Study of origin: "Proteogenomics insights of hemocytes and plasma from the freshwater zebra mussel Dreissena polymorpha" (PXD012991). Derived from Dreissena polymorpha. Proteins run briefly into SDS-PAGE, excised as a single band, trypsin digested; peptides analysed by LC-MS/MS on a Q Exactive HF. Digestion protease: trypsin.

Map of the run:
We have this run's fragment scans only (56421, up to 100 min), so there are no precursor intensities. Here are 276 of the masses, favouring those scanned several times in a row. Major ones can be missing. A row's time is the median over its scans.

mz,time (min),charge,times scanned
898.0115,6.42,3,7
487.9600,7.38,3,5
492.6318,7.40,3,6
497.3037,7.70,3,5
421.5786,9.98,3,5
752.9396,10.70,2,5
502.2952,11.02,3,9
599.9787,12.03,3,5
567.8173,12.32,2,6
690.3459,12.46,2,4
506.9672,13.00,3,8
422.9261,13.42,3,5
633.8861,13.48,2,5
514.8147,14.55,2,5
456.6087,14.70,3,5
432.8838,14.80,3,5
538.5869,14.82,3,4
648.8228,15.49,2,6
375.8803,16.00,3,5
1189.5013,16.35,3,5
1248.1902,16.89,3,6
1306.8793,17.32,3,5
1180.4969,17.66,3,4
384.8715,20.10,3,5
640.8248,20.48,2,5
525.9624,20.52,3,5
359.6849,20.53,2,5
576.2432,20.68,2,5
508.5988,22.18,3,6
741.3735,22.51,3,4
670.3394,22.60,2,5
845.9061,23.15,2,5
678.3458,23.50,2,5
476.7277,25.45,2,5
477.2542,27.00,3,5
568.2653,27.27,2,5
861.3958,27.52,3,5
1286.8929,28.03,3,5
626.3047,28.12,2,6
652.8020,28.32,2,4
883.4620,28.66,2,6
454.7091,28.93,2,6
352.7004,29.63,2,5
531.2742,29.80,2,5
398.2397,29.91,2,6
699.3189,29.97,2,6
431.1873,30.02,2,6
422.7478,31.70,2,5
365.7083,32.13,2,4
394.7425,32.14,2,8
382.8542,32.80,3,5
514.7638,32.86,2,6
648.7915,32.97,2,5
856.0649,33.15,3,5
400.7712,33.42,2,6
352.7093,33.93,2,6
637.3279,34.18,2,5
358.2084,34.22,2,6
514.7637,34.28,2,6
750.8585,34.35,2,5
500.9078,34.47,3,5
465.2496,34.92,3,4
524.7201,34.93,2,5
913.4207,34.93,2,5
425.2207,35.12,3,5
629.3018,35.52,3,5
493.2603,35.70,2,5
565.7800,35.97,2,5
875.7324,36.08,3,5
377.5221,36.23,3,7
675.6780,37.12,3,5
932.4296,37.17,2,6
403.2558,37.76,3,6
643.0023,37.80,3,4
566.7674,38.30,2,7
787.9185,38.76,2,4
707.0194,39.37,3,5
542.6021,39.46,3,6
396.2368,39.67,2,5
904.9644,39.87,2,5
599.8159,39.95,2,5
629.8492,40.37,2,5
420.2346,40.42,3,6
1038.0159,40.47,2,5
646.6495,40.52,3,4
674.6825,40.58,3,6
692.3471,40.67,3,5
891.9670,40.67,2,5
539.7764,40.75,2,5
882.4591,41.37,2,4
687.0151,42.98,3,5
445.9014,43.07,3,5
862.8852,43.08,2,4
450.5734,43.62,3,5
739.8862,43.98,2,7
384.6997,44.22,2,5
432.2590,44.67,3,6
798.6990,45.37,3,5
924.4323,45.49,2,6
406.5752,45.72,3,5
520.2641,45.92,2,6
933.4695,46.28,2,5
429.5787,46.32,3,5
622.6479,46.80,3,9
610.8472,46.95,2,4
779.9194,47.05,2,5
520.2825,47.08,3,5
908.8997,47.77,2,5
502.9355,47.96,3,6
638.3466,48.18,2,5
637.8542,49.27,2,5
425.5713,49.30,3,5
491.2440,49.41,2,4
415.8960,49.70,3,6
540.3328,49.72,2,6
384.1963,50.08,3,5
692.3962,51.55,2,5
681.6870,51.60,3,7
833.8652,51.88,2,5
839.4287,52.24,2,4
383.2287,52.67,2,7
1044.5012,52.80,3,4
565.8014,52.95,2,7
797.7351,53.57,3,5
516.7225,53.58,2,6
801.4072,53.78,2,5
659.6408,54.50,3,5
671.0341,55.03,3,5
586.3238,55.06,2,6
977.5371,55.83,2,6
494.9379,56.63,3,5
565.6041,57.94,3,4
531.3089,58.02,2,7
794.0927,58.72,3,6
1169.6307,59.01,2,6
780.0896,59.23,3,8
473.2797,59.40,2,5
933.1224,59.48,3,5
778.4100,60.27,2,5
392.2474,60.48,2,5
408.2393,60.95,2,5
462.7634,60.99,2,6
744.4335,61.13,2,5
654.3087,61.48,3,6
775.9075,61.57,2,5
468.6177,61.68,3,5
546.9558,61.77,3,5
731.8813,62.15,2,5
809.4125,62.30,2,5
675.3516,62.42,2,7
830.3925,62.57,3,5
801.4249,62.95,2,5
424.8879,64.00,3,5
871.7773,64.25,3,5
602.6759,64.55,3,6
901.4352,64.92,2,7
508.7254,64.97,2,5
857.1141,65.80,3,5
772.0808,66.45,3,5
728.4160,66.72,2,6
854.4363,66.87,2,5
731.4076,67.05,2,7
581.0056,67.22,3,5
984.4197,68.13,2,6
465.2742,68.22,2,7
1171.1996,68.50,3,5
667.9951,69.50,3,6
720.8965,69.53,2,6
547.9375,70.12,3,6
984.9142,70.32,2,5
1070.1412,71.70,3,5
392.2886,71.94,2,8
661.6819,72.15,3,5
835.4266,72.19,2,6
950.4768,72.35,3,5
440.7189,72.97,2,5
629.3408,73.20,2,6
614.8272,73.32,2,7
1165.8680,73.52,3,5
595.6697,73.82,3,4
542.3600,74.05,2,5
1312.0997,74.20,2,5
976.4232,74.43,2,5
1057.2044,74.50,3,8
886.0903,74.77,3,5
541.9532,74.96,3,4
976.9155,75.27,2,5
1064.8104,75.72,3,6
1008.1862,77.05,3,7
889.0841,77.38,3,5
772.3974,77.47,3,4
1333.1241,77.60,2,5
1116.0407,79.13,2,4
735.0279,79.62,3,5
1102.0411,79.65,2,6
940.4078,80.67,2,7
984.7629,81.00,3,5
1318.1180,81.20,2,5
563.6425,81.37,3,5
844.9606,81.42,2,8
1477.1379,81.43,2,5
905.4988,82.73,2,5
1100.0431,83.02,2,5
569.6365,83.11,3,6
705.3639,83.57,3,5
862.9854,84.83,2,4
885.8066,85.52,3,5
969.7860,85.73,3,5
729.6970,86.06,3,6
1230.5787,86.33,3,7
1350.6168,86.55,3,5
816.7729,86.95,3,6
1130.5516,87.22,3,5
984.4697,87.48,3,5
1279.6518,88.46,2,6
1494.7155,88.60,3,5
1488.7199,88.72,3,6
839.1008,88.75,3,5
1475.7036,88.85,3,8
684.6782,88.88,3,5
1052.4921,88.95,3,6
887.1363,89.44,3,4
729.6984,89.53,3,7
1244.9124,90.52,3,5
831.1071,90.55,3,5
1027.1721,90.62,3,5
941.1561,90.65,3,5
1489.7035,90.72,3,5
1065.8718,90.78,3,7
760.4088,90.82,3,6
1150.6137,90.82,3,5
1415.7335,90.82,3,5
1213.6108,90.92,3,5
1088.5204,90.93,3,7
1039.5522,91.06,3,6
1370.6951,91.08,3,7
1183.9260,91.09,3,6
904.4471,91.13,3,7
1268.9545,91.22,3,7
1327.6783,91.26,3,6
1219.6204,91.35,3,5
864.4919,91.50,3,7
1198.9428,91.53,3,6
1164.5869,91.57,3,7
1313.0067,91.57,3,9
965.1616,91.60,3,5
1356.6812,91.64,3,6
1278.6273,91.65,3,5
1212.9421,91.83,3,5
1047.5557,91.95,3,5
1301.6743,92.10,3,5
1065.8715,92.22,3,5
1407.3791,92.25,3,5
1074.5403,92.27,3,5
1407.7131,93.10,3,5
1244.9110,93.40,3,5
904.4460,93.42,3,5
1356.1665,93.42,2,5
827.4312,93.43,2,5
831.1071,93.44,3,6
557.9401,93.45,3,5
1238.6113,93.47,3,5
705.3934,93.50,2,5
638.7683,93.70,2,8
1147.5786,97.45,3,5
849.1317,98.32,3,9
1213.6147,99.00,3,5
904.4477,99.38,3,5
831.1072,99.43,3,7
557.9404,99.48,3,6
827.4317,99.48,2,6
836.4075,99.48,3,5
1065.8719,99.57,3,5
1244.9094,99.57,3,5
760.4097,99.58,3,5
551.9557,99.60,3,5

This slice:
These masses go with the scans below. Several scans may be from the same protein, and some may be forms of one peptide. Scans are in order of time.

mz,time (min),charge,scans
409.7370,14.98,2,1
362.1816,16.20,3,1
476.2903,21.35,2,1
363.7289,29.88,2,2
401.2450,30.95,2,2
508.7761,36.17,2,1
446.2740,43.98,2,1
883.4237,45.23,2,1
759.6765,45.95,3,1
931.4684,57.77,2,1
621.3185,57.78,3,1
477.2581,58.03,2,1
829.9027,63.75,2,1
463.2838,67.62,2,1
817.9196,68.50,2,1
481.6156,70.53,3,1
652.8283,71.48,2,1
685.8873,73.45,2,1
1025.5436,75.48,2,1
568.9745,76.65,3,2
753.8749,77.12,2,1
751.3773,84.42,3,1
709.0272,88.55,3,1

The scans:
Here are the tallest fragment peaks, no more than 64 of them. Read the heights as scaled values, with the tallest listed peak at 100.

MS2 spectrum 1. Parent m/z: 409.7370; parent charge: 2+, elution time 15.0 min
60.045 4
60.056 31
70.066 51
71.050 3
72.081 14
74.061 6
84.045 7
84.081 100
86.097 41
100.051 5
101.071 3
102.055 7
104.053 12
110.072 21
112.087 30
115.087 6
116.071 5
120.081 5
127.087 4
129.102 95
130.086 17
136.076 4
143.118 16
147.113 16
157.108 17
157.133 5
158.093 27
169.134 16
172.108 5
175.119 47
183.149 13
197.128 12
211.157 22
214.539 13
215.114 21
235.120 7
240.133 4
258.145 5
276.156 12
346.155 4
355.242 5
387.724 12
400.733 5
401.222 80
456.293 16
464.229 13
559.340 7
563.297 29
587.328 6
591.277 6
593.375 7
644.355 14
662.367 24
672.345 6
Peak assignments: 175.119: y1 +R | 464.229: y4 +TMG | 563.297: y5 +V | 662.367: y6 +V | 355.242: b3 +RVV | 456.293: b4 +T | 587.328: b5 +M | 644.355: b6 +G | 157.108: y1-H2O | 158.093: y1-NH3 | 215.114: y2-NH3 | 346.155: y3-NH3 | 559.340: a5 | 400.733: parent-H2O++ | 401.222: parent-NH3++ | 72.081: immonium V | 74.061: immonium T | 104.053: immonium M | 112.087: immonium R-NH3
What it could be: {"RVVTMGR": "almost certain, 99%"}
Source protein: Uncharacterized protein (DPMN_187041, A0A9D4I8P9)

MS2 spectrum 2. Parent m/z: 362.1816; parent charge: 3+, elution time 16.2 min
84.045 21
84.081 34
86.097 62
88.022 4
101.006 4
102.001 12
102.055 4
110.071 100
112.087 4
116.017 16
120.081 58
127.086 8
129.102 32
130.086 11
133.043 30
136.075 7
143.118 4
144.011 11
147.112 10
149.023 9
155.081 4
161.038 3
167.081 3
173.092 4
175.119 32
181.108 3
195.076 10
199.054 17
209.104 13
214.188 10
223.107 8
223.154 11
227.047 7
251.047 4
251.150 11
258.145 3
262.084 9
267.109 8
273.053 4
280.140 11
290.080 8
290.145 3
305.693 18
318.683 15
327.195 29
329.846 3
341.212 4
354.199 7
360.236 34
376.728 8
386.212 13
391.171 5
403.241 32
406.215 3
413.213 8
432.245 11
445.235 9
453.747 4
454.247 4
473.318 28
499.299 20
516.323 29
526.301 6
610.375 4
Peak assignments: -
What it could be: unidentified

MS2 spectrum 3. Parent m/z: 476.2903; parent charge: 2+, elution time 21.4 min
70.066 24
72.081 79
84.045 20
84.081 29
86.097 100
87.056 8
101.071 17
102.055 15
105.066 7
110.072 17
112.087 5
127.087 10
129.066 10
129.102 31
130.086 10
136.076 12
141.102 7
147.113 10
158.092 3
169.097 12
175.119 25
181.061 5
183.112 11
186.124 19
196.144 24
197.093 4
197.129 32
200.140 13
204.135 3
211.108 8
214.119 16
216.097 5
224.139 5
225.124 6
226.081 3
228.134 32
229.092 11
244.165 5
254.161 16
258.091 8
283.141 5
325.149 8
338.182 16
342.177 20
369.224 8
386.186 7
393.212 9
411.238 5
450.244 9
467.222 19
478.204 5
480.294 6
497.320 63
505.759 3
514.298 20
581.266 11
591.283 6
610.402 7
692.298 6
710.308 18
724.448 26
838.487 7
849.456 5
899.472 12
Peak assignments: 147.113: y1 +K | 244.165: y2 +P | 497.320: y4 +PR | 610.402: y5 +I | 724.448: y6 +N | 838.487: y7 +N | 228.134: b2 +LN | 342.177: b3 +N | 129.102: y1-H2O | 130.086: y1-NH3 | 480.294: y4-NH3 | 411.238: y7-NH3++ | 211.108: b2-NH3 | 325.149: b3-NH3 | 200.140: a2 | 70.066: immonium P | 84.081: immonium K-NH3 | 86.097: immonium L/I | 87.056: immonium N | 112.087: immonium R-NH3
What it could be: {"LNNIPRPK": "almost certain, 99%"}
Source protein: Uncharacterized protein (DPMN_084086, A0A9D4BI99)

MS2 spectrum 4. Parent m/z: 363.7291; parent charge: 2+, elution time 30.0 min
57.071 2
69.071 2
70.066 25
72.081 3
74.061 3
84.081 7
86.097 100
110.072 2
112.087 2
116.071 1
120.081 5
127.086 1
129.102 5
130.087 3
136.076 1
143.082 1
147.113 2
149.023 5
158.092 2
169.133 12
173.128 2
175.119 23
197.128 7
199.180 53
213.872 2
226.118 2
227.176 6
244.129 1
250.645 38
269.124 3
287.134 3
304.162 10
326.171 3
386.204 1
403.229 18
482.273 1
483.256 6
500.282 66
Peak assignments: -
What it could be: unknown

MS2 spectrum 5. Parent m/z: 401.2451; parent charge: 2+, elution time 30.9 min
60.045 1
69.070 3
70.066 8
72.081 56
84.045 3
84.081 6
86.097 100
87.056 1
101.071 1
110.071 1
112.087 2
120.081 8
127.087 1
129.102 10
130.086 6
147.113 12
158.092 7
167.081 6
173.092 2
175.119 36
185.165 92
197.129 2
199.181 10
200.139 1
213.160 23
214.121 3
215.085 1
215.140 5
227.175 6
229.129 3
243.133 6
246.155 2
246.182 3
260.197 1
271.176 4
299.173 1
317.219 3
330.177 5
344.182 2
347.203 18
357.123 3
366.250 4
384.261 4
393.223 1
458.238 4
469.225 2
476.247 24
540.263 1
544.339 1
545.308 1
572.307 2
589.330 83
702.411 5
Peak assignments: 175.119: y1 +R | 246.155: y2 +A | 347.203: y3 +T | 476.247: y4 +E | 589.330: y5 +L | 702.411: y6 +I | 213.160: b2 +VI | 158.092: y1-NH3 | 229.129: y2-NH3 | 330.177: y3-NH3 | 458.238: y4-H2O | 572.307: y5-NH3 | 185.165: a2 | 173.092: internal TA | 199.181: internal IL-CO | 215.140: internal LE-CO | 227.175: internal IL | 243.133: internal LE | 344.182: internal LET | 72.081: immonium V | 84.045: immonium E-H2O | 86.097: immonium L/I | 112.087: immonium R-NH3
What it could be: {"VILETAR": "highly likely, 95%"}
Source protein: Uncharacterized protein (DPMN_084086, A0A9D4BI99)

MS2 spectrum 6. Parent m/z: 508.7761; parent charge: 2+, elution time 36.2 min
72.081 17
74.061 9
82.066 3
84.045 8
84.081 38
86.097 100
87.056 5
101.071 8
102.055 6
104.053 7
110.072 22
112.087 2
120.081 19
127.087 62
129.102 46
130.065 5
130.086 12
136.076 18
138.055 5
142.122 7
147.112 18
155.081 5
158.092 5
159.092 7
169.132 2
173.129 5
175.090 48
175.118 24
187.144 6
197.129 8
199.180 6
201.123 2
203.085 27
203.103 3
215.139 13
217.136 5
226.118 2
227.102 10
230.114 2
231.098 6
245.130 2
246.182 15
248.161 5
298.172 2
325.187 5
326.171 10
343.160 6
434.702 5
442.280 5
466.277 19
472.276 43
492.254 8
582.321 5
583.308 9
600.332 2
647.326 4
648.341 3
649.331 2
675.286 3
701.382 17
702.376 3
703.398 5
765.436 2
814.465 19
Peak assignments: 147.112: y1 +K | 246.182: y2 +V | 472.276: y4 +PE | 600.332: y5 +Q | 701.382: y6 +T | 814.465: y7 +L | 203.085: b2 +AM | 129.102: y1-H2O | 130.086: y1-NH3 | 582.321: y5-H2O | 583.308: y5-NH3 | 175.090: a2 | 187.144: internal LT-CO | 197.129: internal LT-H2O | 215.139: internal LT | 217.136: internal ML-CO | 226.118: internal QP | 227.102: internal PE | 230.114: internal TQ | 245.130: internal ML | 326.171: internal PEV | 72.081: immonium V | 74.061: immonium T | 84.045: immonium E-H2O | 84.081: immonium K-NH3 | 86.097: immonium L/I | 101.071: immonium Q | 102.055: immonium E | 104.053: immonium M
What it could be: {"AMLTQPEVK": "almost certain, 99%"}
Source protein: Phytanoyl-CoA dioxygenase (DPMN_090115, A0A9D4QY18)

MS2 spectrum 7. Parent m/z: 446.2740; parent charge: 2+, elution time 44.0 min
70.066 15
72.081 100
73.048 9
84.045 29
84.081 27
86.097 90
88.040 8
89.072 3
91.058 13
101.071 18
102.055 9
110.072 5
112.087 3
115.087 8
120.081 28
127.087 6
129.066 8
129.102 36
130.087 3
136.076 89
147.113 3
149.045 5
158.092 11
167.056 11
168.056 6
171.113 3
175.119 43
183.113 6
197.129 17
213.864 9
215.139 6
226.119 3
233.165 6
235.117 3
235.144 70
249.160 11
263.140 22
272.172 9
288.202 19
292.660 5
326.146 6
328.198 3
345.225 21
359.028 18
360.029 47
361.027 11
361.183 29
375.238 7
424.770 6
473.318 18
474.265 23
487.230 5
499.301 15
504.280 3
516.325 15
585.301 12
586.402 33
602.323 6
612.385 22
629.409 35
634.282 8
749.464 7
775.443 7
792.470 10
Peak assignments: 175.119: y1 +R | 288.202: y2 +I | 345.225: y3 +G | 516.325: y4 +K[+43.0058] | 629.409: y5 +L | 792.470: y6 +Y | 263.140: b2 +VY | 158.092: y1-NH3 | 328.198: y3-NH3 | 499.301: y4-NH3 | 612.385: y5-NH3 | 775.443: y6-NH3 | 235.144: a2 | 171.113: internal GI | 72.081: immonium V | 86.097: immonium L/I | 112.087: immonium R-NH3 | 136.076: immonium Y
What it could be: {"VYLK[+43.0058]GIR": "highly likely, 90%"}
Source protein: Uncharacterized protein (DPMN_187041, A0A9D4I8P9)

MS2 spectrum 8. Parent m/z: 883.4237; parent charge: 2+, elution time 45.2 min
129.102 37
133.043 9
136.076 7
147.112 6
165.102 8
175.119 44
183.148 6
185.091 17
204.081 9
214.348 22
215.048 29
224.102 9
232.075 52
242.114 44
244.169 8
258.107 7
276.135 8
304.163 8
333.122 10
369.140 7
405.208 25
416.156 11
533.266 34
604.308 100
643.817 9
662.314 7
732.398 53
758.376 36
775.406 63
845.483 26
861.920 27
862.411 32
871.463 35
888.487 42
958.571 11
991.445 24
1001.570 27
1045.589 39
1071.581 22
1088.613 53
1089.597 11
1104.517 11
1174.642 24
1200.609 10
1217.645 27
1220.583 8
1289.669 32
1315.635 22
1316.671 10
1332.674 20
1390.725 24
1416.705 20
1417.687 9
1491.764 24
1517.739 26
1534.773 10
Peak assignments: 175.119: y1 +R | 304.163: y2 +E | 405.208: y3 +T | 533.266: y4 +Q | 604.308: y5 +A | 775.406: y6 +K[+43.0058] | 888.487: y7 +I | 1001.570: y8 +L | 1088.613: y9 +S | 1217.645: y10 +E | 1332.674: y11 +D | 1534.773: y13 +TT | 232.075: b2 +AC[+57.0215] | 333.122: b3 +T | 991.445: b9 | 758.376: y6-NH3 | 871.463: y7-NH3 | 1071.581: y9-NH3 | 1200.609: y10-NH3 | 1315.635: y11-NH3 | 1416.705: y12-NH3 | 1517.739: y13-NH3 | 416.156: b4-H2O | 204.081: a2 | 133.043: immonium C(cam)
What it could be: {"AC[+57.0215]TTDESLIK[+43.0058]AQTER": "highly likely, 90%"}
Source protein: Uncharacterized protein (DPMN_084086, A0A9D4BI99)

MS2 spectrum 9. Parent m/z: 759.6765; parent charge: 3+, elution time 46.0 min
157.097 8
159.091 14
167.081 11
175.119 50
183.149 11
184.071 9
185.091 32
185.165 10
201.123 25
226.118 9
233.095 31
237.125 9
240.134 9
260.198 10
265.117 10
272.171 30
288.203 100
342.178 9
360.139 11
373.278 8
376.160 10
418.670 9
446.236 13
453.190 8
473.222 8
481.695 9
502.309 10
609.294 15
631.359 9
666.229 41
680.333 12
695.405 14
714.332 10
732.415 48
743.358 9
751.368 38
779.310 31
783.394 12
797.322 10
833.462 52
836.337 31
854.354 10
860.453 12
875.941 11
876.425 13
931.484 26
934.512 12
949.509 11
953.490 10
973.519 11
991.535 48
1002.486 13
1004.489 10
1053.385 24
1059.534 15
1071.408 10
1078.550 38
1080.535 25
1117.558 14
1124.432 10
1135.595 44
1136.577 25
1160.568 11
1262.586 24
Peak assignments: 260.198: y2 +LK | 373.278: y3 +I | 631.359: y5 +EE | 732.415: y6 +T | 833.462: y7 +T | 934.512: y8 +T | 991.535: y9 +G | 1078.550: y10 +S | 1135.595: y11 +G | 797.322: b7 | 854.354: b8 +G | 1071.408: b10 +C[+57.0215]G | 973.519: y9-H2O | 1117.558: y11-H2O | 666.229: b6-H2O | 779.310: b7-H2O | 836.337: b8-H2O | 418.670: b8-H2O++ | 1053.385: b10-H2O | 1124.432: b11-H2O | 233.095: a2 | 360.139: internal TEE | 473.222: internal TEEI
What it could be: {"EMGNHDLGC[+57.0215]GAGSGTTTEEILK": "almost certain, 99%"}
Source protein: a variant or close relative of Uncharacterized protein (DPMN_187041, A0A9D4I8P9)

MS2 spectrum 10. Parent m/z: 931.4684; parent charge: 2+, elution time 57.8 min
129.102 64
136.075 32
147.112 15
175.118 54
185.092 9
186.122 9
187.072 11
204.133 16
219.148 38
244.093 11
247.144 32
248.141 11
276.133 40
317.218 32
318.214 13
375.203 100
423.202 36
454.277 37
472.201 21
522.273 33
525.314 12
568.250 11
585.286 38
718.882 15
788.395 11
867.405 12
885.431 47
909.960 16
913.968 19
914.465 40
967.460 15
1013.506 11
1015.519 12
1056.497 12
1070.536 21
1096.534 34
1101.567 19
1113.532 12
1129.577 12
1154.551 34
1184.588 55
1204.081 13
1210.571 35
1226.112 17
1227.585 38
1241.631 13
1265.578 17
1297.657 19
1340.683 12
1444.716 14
Peak assignments: 147.112: y1 +K | 204.133: y2 +G | 317.218: y3 +L | 454.277: y4 +H | 525.314: y5 +A | 885.431: y8 +C[+57.0215]EA | 1113.532: y10 +GK[+43.0058] | 1227.585: y11 +N | 1340.683: y12 +I | 247.144: b2 +VF | 375.203: b3 +Q | 522.273: b4 +F | 129.102: y1-H2O | 186.122: y2-H2O | 867.405: y8-H2O | 1096.534: y10-NH3 | 1210.571: y11-NH3 | 788.395: b7-H2O | 219.148: a2 | 248.141: internal FQ-CO | 276.133: internal FQ | 423.202: internal FQF
What it could be: {"VFQFINGK[+43.0058]C[+57.0215]EAAHLGK": "more likely than not, 75%", "none of these": "less likely, 25%"}
Source protein: Large ribosomal subunit protein eL24 (DPMN_055315, A0A9D4CQJ4), if the peptide is right

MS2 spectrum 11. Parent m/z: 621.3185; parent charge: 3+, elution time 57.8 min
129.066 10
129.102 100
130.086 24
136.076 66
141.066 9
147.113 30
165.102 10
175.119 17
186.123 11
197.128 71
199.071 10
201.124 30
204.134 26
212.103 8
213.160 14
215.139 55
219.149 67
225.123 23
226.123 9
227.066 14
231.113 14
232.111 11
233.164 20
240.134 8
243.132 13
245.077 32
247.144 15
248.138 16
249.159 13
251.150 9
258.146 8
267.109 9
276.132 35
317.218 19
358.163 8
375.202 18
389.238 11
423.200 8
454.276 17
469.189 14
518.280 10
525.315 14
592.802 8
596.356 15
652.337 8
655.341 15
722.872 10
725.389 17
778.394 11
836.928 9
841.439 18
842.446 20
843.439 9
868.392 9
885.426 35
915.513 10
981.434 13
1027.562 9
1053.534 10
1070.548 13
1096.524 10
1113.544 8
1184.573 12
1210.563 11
Peak assignments: -
What it could be: no reliable match

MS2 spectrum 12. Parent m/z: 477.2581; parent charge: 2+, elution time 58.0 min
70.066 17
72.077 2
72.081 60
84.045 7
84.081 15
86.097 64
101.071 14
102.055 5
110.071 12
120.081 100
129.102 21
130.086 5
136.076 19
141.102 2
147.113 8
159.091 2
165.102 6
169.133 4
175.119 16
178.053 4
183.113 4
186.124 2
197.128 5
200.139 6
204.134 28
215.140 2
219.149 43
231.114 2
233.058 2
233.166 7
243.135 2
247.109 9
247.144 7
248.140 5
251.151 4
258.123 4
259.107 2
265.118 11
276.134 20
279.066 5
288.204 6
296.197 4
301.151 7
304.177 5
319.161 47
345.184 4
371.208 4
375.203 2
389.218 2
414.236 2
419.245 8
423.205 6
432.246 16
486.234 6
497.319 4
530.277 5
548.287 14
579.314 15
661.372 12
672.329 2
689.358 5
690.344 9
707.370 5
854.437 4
Peak assignments: 147.113: y1 +K | 204.134: y2 +G | 319.161: y3 +N[+0.9840] | 432.246: y4 +I | 579.314: y5 +F | 707.370: y6 +Q | 854.437: y7 +F | 247.144: b2 +VF | 375.203: b3 +Q | 129.102: y1-H2O | 130.086: y1-NH3 | 186.124: y2-H2O | 301.151: y3-H2O | 414.236: y4-H2O | 690.344: y6-NH3 | 219.149: a2 | 248.140: internal FQ-CO | 276.134: internal FQ | 389.218: internal QFI | 423.205: internal FQF | 72.081: immonium V | 84.045: immonium Q-NH3 | 84.081: immonium K-NH3 | 86.097: immonium L/I | 101.071: immonium Q | 120.081: immonium F
What it could be: {"VFQFIN[+0.9840]GK": "almost certain, 99%"}
Source protein: Large ribosomal subunit protein eL24 (DPMN_055315, A0A9D4CQJ4)

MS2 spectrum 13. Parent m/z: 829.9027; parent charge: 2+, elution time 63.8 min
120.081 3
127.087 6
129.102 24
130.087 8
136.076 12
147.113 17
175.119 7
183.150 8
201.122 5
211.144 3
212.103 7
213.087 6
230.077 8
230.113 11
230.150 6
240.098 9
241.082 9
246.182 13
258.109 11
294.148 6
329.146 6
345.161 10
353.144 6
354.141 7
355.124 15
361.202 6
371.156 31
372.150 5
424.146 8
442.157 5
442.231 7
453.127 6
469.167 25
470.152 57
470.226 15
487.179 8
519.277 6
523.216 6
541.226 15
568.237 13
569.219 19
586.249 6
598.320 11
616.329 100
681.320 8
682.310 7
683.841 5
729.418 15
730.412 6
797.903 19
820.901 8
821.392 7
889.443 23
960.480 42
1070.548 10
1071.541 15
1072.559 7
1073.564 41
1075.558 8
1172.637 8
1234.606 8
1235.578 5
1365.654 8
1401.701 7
Peak assignments: 147.113: y1 +K | 246.182: y2 +V | 519.277: y5 +GTD | 616.329: y6 +P | 729.418: y7 +L | 889.443: y8 +C[+57.0215] | 960.480: y9 +A | 1073.564: y10 +L | 1172.637: y11 +V | 1401.701: y13 +ND | 258.109: b2 +QE | 372.150: b3 +N | 487.179: b4 +D | 586.249: b5 +V | 129.102: y1-H2O | 130.087: y1-NH3 | 598.320: y6-H2O | 240.098: b2-H2O | 241.082: b2-NH3 | 354.141: b3-H2O | 355.124: b3-NH3 | 469.167: b4-H2O | 470.152: b4-NH3 | 568.237: b5-H2O | 569.219: b5-NH3 | 681.320: b6-H2O | 682.310: b6-NH3 | 230.113: a2 | 820.901: parent-H2O++ | 821.392: parent-NH3++ | 183.150: internal LP-CO | 211.144: internal LP | 230.077: internal ND | 329.146: internal NDV | 345.161: internal LAC[+57.0215] | 371.156: internal PGTD | 442.231: internal NDVL | 470.226: internal PGTDV
What it could be: {"QENDVLAC[+57.0215]LPGTDVK": "almost certain, 99%"}
Source protein: NIPSNAP domain-containing protein (DPMN_162890, A0A9D4ITY3)

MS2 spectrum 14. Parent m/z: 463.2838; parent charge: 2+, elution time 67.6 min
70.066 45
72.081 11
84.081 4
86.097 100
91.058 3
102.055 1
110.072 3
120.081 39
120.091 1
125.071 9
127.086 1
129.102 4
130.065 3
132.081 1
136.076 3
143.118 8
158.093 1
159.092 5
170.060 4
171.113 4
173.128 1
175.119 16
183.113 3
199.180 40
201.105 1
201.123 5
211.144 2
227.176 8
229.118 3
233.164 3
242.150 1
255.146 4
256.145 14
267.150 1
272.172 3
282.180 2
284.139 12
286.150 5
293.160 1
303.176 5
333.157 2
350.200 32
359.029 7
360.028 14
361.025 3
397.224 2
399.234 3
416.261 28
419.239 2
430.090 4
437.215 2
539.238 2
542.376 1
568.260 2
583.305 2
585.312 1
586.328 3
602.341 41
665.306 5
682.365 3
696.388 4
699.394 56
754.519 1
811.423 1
Peak assignments: 175.119: y1 +R | 303.176: y2 +Q | 416.261: y3 +L | 602.341: y4 +W | 699.394: y5 +P | 350.200: y5++ | 227.176: b2 +IL | 158.093: y1-NH3 | 286.150: y2-NH3 | 399.234: y3-NH3 | 585.312: y4-NH3 | 293.160: y4-NH3++ | 682.365: y5-NH3 | 199.180: a2 | 211.144: internal LP | 242.150: internal LQ | 256.145: internal PW-CO | 284.139: internal PW | 397.224: internal LPW | 70.066: immonium P | 86.097: immonium L/I | 159.092: immonium W
What it could be: {"ILPWLQR": "highly likely, 90%"}
Source protein: NIPSNAP domain-containing protein (DPMN_162890, A0A9D4ITY3)

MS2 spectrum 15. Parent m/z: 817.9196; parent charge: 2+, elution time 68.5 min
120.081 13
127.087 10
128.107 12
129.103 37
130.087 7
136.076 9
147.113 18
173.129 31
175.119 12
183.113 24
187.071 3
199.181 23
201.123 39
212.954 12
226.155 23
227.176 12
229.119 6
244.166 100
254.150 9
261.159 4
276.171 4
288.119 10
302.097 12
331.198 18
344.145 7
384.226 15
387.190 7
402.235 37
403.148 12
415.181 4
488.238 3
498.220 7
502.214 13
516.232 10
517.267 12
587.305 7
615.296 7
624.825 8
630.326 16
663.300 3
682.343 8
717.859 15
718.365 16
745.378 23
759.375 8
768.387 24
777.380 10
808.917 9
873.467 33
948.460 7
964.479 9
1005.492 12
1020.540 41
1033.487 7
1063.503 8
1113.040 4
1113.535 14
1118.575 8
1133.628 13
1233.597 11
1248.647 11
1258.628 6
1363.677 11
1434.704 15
Peak assignments: 147.113: y1 +K | 244.166: y2 +P | 331.198: y3 +S | 402.235: y4 +A | 517.267: y5 +D | 745.378: y7 +DI | 873.467: y8 +K | 1020.540: y9 +F | 1133.628: y10 +L | 1248.647: y11 +D | 624.825: y11++ | 1363.677: y12 +D | 682.343: y12++ | 1434.704: y13 +A | 717.859: y13++ | 768.387: y14++ +T | 201.123: b2 +VT | 387.190: b4 +AD | 502.214: b5 +D | 615.296: b6 +L | 1005.492: b9 +FKD | 1118.575: b10 +I | 1233.597: b11 +D | 129.103: y1-H2O | 130.087: y1-NH3 | 226.155: y2-H2O | 384.226: y4-H2O | 759.375: y14-H2O++ | 183.113: b2-H2O | 254.150: b3-H2O | 173.129: a2 | 587.305: a6 | 808.917: parent-H2O++ | 187.071: internal AD | 229.119: internal DL | 261.159: internal LF | 276.171: internal FK | 288.119: internal TAD | 302.097: internal ADD | 344.145: internal DDL | 403.148: internal TADD | 415.181: internal ADDL | 120.081: immonium F | 718.365: y13++ iso1
What it could be: {"VTADDLFKDIDASPK": "almost certain, 99%"}
Source protein: Uncharacterized protein (DPMN_187041, A0A9D4I8P9)

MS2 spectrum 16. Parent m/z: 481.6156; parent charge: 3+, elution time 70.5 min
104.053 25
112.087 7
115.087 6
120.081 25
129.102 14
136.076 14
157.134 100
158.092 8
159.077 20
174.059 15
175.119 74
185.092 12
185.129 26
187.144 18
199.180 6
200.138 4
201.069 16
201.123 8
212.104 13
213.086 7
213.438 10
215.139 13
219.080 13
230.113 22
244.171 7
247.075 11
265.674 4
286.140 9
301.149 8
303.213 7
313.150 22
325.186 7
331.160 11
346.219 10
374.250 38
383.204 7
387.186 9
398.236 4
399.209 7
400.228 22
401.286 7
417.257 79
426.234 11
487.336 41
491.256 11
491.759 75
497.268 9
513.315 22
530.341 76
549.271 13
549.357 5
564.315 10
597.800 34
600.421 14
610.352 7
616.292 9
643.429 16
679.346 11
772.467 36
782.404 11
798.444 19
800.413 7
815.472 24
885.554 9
Peak assignments: 175.119: y1 +R | 346.219: y2 +K[+43.0058] | 417.257: y3 +A | 530.341: y4 +I | 265.674: y4++ | 643.429: y5 +I | 815.472: y7 +GD | 185.129: b2 +AI | 800.413: b9 | 158.092: y1-NH3 | 400.228: y3-NH3 | 513.315: y4-NH3 | 798.444: y7-NH3 | 325.186: b4-H2O | 497.268: b6-H2O | 610.352: b7-H2O | 782.404: b9-H2O | 157.134: a2 | 159.077: internal TG | 187.144: internal IT-CO | 212.104: internal TGA-H2O | 215.139: internal IT | 230.113: internal TGA | 286.140: internal LGD | 331.160: internal TGAT | 387.186: internal TLGD | 112.087: immonium R-NH3
What it could be: {"AITGATLGDIIAK[+43.0058]R": "highly likely, 90%"}
Source protein: Large ribosomal subunit protein eL24 (DPMN_055315, A0A9D4CQJ4)

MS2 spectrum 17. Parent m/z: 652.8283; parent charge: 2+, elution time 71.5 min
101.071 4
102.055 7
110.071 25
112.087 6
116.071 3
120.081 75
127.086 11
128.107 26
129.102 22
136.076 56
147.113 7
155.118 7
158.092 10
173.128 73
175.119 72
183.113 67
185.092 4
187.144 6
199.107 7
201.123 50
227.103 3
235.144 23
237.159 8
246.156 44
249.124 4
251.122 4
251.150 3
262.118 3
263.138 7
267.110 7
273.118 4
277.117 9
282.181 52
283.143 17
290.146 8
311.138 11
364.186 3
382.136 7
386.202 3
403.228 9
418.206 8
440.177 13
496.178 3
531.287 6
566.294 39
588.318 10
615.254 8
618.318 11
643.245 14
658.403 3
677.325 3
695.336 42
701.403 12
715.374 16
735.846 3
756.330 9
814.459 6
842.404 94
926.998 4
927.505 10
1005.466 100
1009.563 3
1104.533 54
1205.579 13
Peak assignments: 175.119: y1 +R | 290.146: y2 +D | 403.228: y3 +L | 566.294: y4 +Y | 695.336: y5 +E | 842.404: y6 +F | 1005.466: y7 +Y | 1104.533: y8 +V | 1205.579: y9 +T | 201.123: b2 +VT | 158.092: y1-NH3 | 273.118: y2-NH3 | 386.202: y3-NH3 | 677.325: y5-H2O | 183.113: b2-H2O | 282.181: b3-H2O | 173.128: a2 | 235.144: internal VY-CO | 249.124: internal FE-CO | 263.138: internal VY | 277.117: internal FE | 283.143: internal YF-CO | 311.138: internal YF | 364.186: internal TVY | 102.055: immonium E | 112.087: immonium R-NH3 | 120.081: immonium F | 136.076: immonium Y
What it could be: {"VTVYFEYLDR": "almost certain, 99%"}
Source protein: Uncharacterized protein (DPMN_187041, A0A9D4I8P9)

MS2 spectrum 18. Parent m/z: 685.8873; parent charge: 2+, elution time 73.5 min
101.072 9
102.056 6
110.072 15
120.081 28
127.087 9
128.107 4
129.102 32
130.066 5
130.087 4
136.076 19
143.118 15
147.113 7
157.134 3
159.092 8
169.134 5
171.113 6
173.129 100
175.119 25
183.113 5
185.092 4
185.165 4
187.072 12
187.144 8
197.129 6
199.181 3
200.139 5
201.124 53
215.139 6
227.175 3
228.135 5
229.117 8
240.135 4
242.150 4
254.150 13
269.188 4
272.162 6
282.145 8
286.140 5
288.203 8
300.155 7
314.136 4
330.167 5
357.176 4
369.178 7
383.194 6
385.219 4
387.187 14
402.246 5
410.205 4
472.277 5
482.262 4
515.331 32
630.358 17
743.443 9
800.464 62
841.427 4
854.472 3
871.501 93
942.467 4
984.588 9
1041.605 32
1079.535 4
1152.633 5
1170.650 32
Peak assignments: 175.119: y1 +R | 288.203: y2 +I | 402.246: y3 +N | 515.331: y4 +I | 630.358: y5 +D | 743.443: y6 +L | 800.464: y7 +G | 871.501: y8 +A | 984.588: y9 +I | 1041.605: y10 +G | 1170.650: y11 +E | 201.124: b2 +TV | 330.167: b3 +E | 387.187: b4 +G | 385.219: y3-NH3 | 854.472: y8-NH3 | 1152.633: y11-H2O | 183.113: b2-H2O | 369.178: b4-H2O | 482.262: b5-H2O | 173.129: a2 | 143.118: internal GI-CO | 171.113: internal GI | 187.072: internal EG | 200.139: internal IN-CO | 228.135: internal IN | 229.117: internal VE | 242.150: internal GIA | 282.145: internal EGI-H2O | 286.140: internal VEG | 300.155: internal EGI | 357.176: internal AGLD | 102.056: immonium E
What it could be: {"TVEGIAGLDINIR": "almost certain, 99%"}
Source protein: Uncharacterized protein (DPMN_187041, A0A9D4I8P9)

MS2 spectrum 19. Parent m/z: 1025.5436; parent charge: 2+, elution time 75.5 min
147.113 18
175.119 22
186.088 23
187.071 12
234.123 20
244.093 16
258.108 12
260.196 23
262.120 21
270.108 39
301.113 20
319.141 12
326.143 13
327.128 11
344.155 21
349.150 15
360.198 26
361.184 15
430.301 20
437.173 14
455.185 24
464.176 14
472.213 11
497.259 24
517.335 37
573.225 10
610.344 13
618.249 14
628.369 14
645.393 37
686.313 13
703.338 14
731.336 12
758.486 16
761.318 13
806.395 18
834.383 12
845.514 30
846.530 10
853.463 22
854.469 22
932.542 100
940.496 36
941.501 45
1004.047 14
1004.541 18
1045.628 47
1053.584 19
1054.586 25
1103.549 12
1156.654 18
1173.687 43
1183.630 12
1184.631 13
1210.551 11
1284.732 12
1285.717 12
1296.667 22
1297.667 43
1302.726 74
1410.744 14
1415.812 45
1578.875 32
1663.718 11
Peak assignments: 147.113: y1 +K | 260.196: y2 +I | 430.301: y4 +GI | 517.335: y5 +S | 645.393: y6 +Q | 758.486: y7 +I | 845.514: y8 +S | 932.542: y9 +S | 1045.628: y10 +I | 1173.687: y11 +Q | 1302.726: y12 +E | 1415.812: y13 +L | 1578.875: y14 +Y | 344.155: b3 +K[+43.0058]DG | 472.213: b4 +Q | 628.369: y6-NH3 | 1156.654: y11-NH3 | 270.108: b2-NH3 | 326.143: b3-H2O | 327.128: b3-NH3 | 455.185: b4-NH3 | 618.249: b5-NH3 | 731.336: b6-NH3 | 186.088: internal GQ | 258.108: internal EQ | 301.113: internal DGQ | 349.150: internal GQY | 464.176: internal DGQY
What it could be: {"K[+43.0058]DGQYLEQISSIQSGIIK": "highly likely, 90%"}
Source protein: Uncharacterized protein (DPMN_187041, A0A9D4I8P9)

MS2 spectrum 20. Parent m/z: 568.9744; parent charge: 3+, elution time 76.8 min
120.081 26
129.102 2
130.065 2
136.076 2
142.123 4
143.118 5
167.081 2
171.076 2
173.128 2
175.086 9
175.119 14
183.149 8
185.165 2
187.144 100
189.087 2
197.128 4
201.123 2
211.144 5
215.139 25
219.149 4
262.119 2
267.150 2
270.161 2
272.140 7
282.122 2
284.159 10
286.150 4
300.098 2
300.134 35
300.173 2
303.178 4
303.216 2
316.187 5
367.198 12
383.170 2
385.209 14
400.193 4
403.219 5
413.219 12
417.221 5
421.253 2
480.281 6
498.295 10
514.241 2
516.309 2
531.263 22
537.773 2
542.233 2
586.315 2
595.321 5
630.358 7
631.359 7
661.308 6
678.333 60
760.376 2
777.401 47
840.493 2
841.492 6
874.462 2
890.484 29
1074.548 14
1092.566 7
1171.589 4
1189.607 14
Peak assignments: -
What it could be: none found

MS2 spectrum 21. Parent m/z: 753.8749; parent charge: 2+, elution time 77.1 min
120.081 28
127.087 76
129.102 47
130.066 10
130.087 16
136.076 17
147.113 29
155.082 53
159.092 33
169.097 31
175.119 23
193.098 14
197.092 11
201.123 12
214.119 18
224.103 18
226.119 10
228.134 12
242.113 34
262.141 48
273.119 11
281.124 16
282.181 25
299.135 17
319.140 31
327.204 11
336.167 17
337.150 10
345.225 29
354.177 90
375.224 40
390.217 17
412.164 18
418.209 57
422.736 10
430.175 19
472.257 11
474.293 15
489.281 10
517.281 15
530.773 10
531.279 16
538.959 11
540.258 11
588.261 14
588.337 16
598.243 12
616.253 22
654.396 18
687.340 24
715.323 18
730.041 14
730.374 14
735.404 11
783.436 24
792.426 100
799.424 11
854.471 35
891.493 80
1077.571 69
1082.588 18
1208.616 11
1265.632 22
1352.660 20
Peak assignments: 147.113: y1 +K | 262.141: y2 +D | 375.224: y3 +I | 474.293: y4 +V | 588.337: y5 +N | 735.404: y6 +F | 792.426: y7 +G | 891.493: y8 +V | 1077.571: y9 +W | 1208.616: y10 +M | 1265.632: y11 +G | 1352.660: y12 +S | 155.082: b2 +GP | 242.113: b3 +S | 299.135: b4 +G | 430.175: b5 +M | 616.253: b6 +W | 715.323: b7 +V | 129.102: y1-H2O | 130.087: y1-NH3 | 530.773: y9-NH3++ | 224.103: b3-H2O | 281.124: b4-H2O | 412.164: b5-H2O | 598.243: b6-H2O | 127.087: a2 | 214.119: a3 | 588.261: a6 | 319.140: internal GFN | 327.204: internal NVI | 418.209: internal VGFN | 120.081: immonium F | 159.092: immonium W
What it could be: {"GPSGMWVGFNVIDK": "almost certain, 99%"}
Source protein: Uncharacterized protein (DPMN_187041, A0A9D4I8P9)

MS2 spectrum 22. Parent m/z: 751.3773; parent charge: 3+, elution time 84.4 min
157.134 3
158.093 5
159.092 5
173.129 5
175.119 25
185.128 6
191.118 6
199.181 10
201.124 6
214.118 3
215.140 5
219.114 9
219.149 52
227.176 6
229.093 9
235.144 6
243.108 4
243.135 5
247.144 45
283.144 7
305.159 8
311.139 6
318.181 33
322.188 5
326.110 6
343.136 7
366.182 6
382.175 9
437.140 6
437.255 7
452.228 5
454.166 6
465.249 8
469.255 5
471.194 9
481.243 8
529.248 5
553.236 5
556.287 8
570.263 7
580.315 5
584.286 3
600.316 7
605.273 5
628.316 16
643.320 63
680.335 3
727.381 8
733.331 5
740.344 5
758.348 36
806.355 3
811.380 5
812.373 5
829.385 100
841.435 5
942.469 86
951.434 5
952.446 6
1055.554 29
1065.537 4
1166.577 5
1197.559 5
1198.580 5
Peak assignments: 175.119: y1 +R | 322.188: y2 +F | 469.255: y3 +F | 556.287: y4 +S | 643.320: y5 +S | 758.348: y6 +D | 829.385: y7 +A | 942.469: y8 +I | 1055.554: y9 +L | 247.144: b2 +VF | 318.181: b3 +A | 465.249: b4 +F | 628.316: b5 +Y | 727.381: b6 +V | 1197.559: b10 | 158.093: y1-NH3 | 305.159: y2-NH3 | 452.228: y3-NH3 | 740.344: y6-H2O | 811.380: y7-H2O | 1166.577: y10-NH3 | 219.149: a2 | 437.255: a4 | 600.316: a5 | 157.134: internal IA-CO | 185.128: internal IA | 191.118: internal FA-CO | 199.181: internal LI-CO | 214.118: internal VN | 219.114: internal FA | 227.176: internal LI | 229.093: internal NN | 243.108: internal NQ | 283.144: internal FY-CO | 311.139: internal FY | 343.136: internal NNN | 366.182: internal FAF | 382.175: internal AFY | 471.194: internal NNNQ | 481.243: internal AFYV | 529.248: internal FAFY
What it could be: {"VFAFYVNNNQLIADSSFFR": "almost certain, 99%"}
Source protein: Uncharacterized protein (DPMN_187041, A0A9D4I8P9)

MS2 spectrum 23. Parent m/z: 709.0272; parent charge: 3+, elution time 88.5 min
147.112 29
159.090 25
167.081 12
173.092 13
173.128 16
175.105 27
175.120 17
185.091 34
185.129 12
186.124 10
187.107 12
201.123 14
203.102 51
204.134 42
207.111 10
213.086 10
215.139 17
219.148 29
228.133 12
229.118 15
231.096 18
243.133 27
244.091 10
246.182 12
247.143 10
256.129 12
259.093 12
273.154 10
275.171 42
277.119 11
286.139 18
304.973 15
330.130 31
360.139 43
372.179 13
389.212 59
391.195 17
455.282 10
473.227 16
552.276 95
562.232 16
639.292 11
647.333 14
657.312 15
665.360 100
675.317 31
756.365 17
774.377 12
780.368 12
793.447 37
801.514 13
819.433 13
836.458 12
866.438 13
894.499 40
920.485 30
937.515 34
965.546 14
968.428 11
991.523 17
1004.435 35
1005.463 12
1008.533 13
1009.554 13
Peak assignments: 147.112: y1 +K | 204.134: y2 +G | 275.171: y3 +A | 389.212: y4 +N | 552.276: y5 +Y | 665.360: y6 +L | 836.458: y7 +K[+43.0058] | 937.515: y8 +T | 1008.533: y9 +A | 203.102: b2 +TT | 562.232: b5 +TEE | 675.317: b6 +L | 774.377: b7 +V | 1004.435: b9 +DD | 186.124: y2-H2O | 187.107: y2-NH3 | 819.433: y7-NH3 | 920.485: y8-NH3 | 991.523: y9-NH3 | 185.091: b2-H2O | 286.139: b3-H2O | 657.312: b6-H2O | 756.365: b7-H2O | 175.105: a2 | 173.092: internal AT | 185.129: internal LA | 201.123: internal DL-CO | 213.086: internal TE-H2O | 215.139: internal EL-CO | 229.118: internal DL | 231.096: internal TE | 243.133: internal EL | 259.093: internal EE | 273.154: internal TK[+43.0058] | 330.130: internal VDD | 360.139: internal TEE | 391.195: internal LYN
What it could be: {"TTTEELVDDLATK[+43.0058]LYNAGK": "highly likely, 90%"}
Source protein: Phytanoyl-CoA dioxygenase (DPMN_090115, A0A9D4QY18)

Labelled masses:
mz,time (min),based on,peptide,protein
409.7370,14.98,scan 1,RVVTMGR,Uncharacterized protein (A0A9D4I8P9)
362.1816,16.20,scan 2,not assigned,-
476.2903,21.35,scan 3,LNNIPRPK,Uncharacterized protein (A0A9D4BI99)
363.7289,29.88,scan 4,not assigned,-
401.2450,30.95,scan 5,VILETAR,Uncharacterized protein (A0A9D4BI99)
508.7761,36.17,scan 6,AMLTQPEVK,Phytanoyl-CoA dioxygenase (A0A9D4QY18)
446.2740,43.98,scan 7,VYLK[+43.0058]GIR,Uncharacterized protein (A0A9D4I8P9)
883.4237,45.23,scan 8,AC[+57.0215]TTDESLIK[+43.0058]AQTER,Uncharacterized protein (A0A9D4BI99)
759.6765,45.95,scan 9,EMGNHDLGC[+57.0215]GAGSGTTTEEILK,a variant or close relative of Uncharacterized protein (A0A9D4I8P9)
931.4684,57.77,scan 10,VFQFINGK[+43.0058]C[+57.0215]EAAHLGK (uncertain),"Large ribosomal subunit protein eL24 (A0A9D4CQJ4), if the peptide is right"
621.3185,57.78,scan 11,not assigned,-
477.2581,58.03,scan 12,VFQFIN[+0.9840]GK,Large ribosomal subunit protein eL24 (A0A9D4CQJ4)
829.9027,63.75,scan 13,QENDVLAC[+57.0215]LPGTDVK,NIPSNAP domain-containing protein (A0A9D4ITY3)
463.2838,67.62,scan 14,ILPWLQR,NIPSNAP domain-containing protein (A0A9D4ITY3)
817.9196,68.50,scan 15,VTADDLFKDIDASPK,Uncharacterized protein (A0A9D4I8P9)
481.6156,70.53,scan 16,AITGATLGDIIAK[+43.0058]R,Large ribosomal subunit protein eL24 (A0A9D4CQJ4)
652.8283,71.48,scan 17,VTVYFEYLDR,Uncharacterized protein (A0A9D4I8P9)
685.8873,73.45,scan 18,TVEGIAGLDINIR,Uncharacterized protein (A0A9D4I8P9)
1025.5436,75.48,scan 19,K[+43.0058]DGQYLEQISSIQSGIIK,Uncharacterized protein (A0A9D4I8P9)
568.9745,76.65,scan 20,not assigned,-
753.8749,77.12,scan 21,GPSGMWVGFNVIDK,Uncharacterized protein (A0A9D4I8P9)
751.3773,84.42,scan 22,VFAFYVNNNQLIADSSFFR,Uncharacterized protein (A0A9D4I8P9)
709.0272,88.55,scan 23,TTTEELVDDLATK[+43.0058]LYNAGK,Phytanoyl-CoA dioxygenase (A0A9D4QY18)

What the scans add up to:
- Scans 1, 7, 9, 15, 17, 18, 19, 21 and 22: 9 peptides of Uncharacterized protein (DPMN_187041, A0A9D4I8P9) or of its close relatives.
- Scans 3, 5 and 8: 3 peptides of Uncharacterized protein (DPMN_084086, A0A9D4BI99). These scans cover residues 52-66, 189-196 and 218-224 of its 233 residues.
- Scans 6 and 23: 2 peptides of Phytanoyl-CoA dioxygenase (DPMN_090115, A0A9D4QY18). These scans cover residues 22-30 and 65-83 of its 235 residues.
- Scans 12 and 16: 2 peptides of Large ribosomal subunit protein eL24 (DPMN_055315, A0A9D4CQJ4). These scans cover residues 28-35 and 81-94 of its 154 residues. Scan 10 may belong here too.
- Scans 13 and 14: 2 peptides of NIPSNAP domain-containing protein (DPMN_162890, A0A9D4ITY3). These scans cover residues 115-136 of its 228 residues.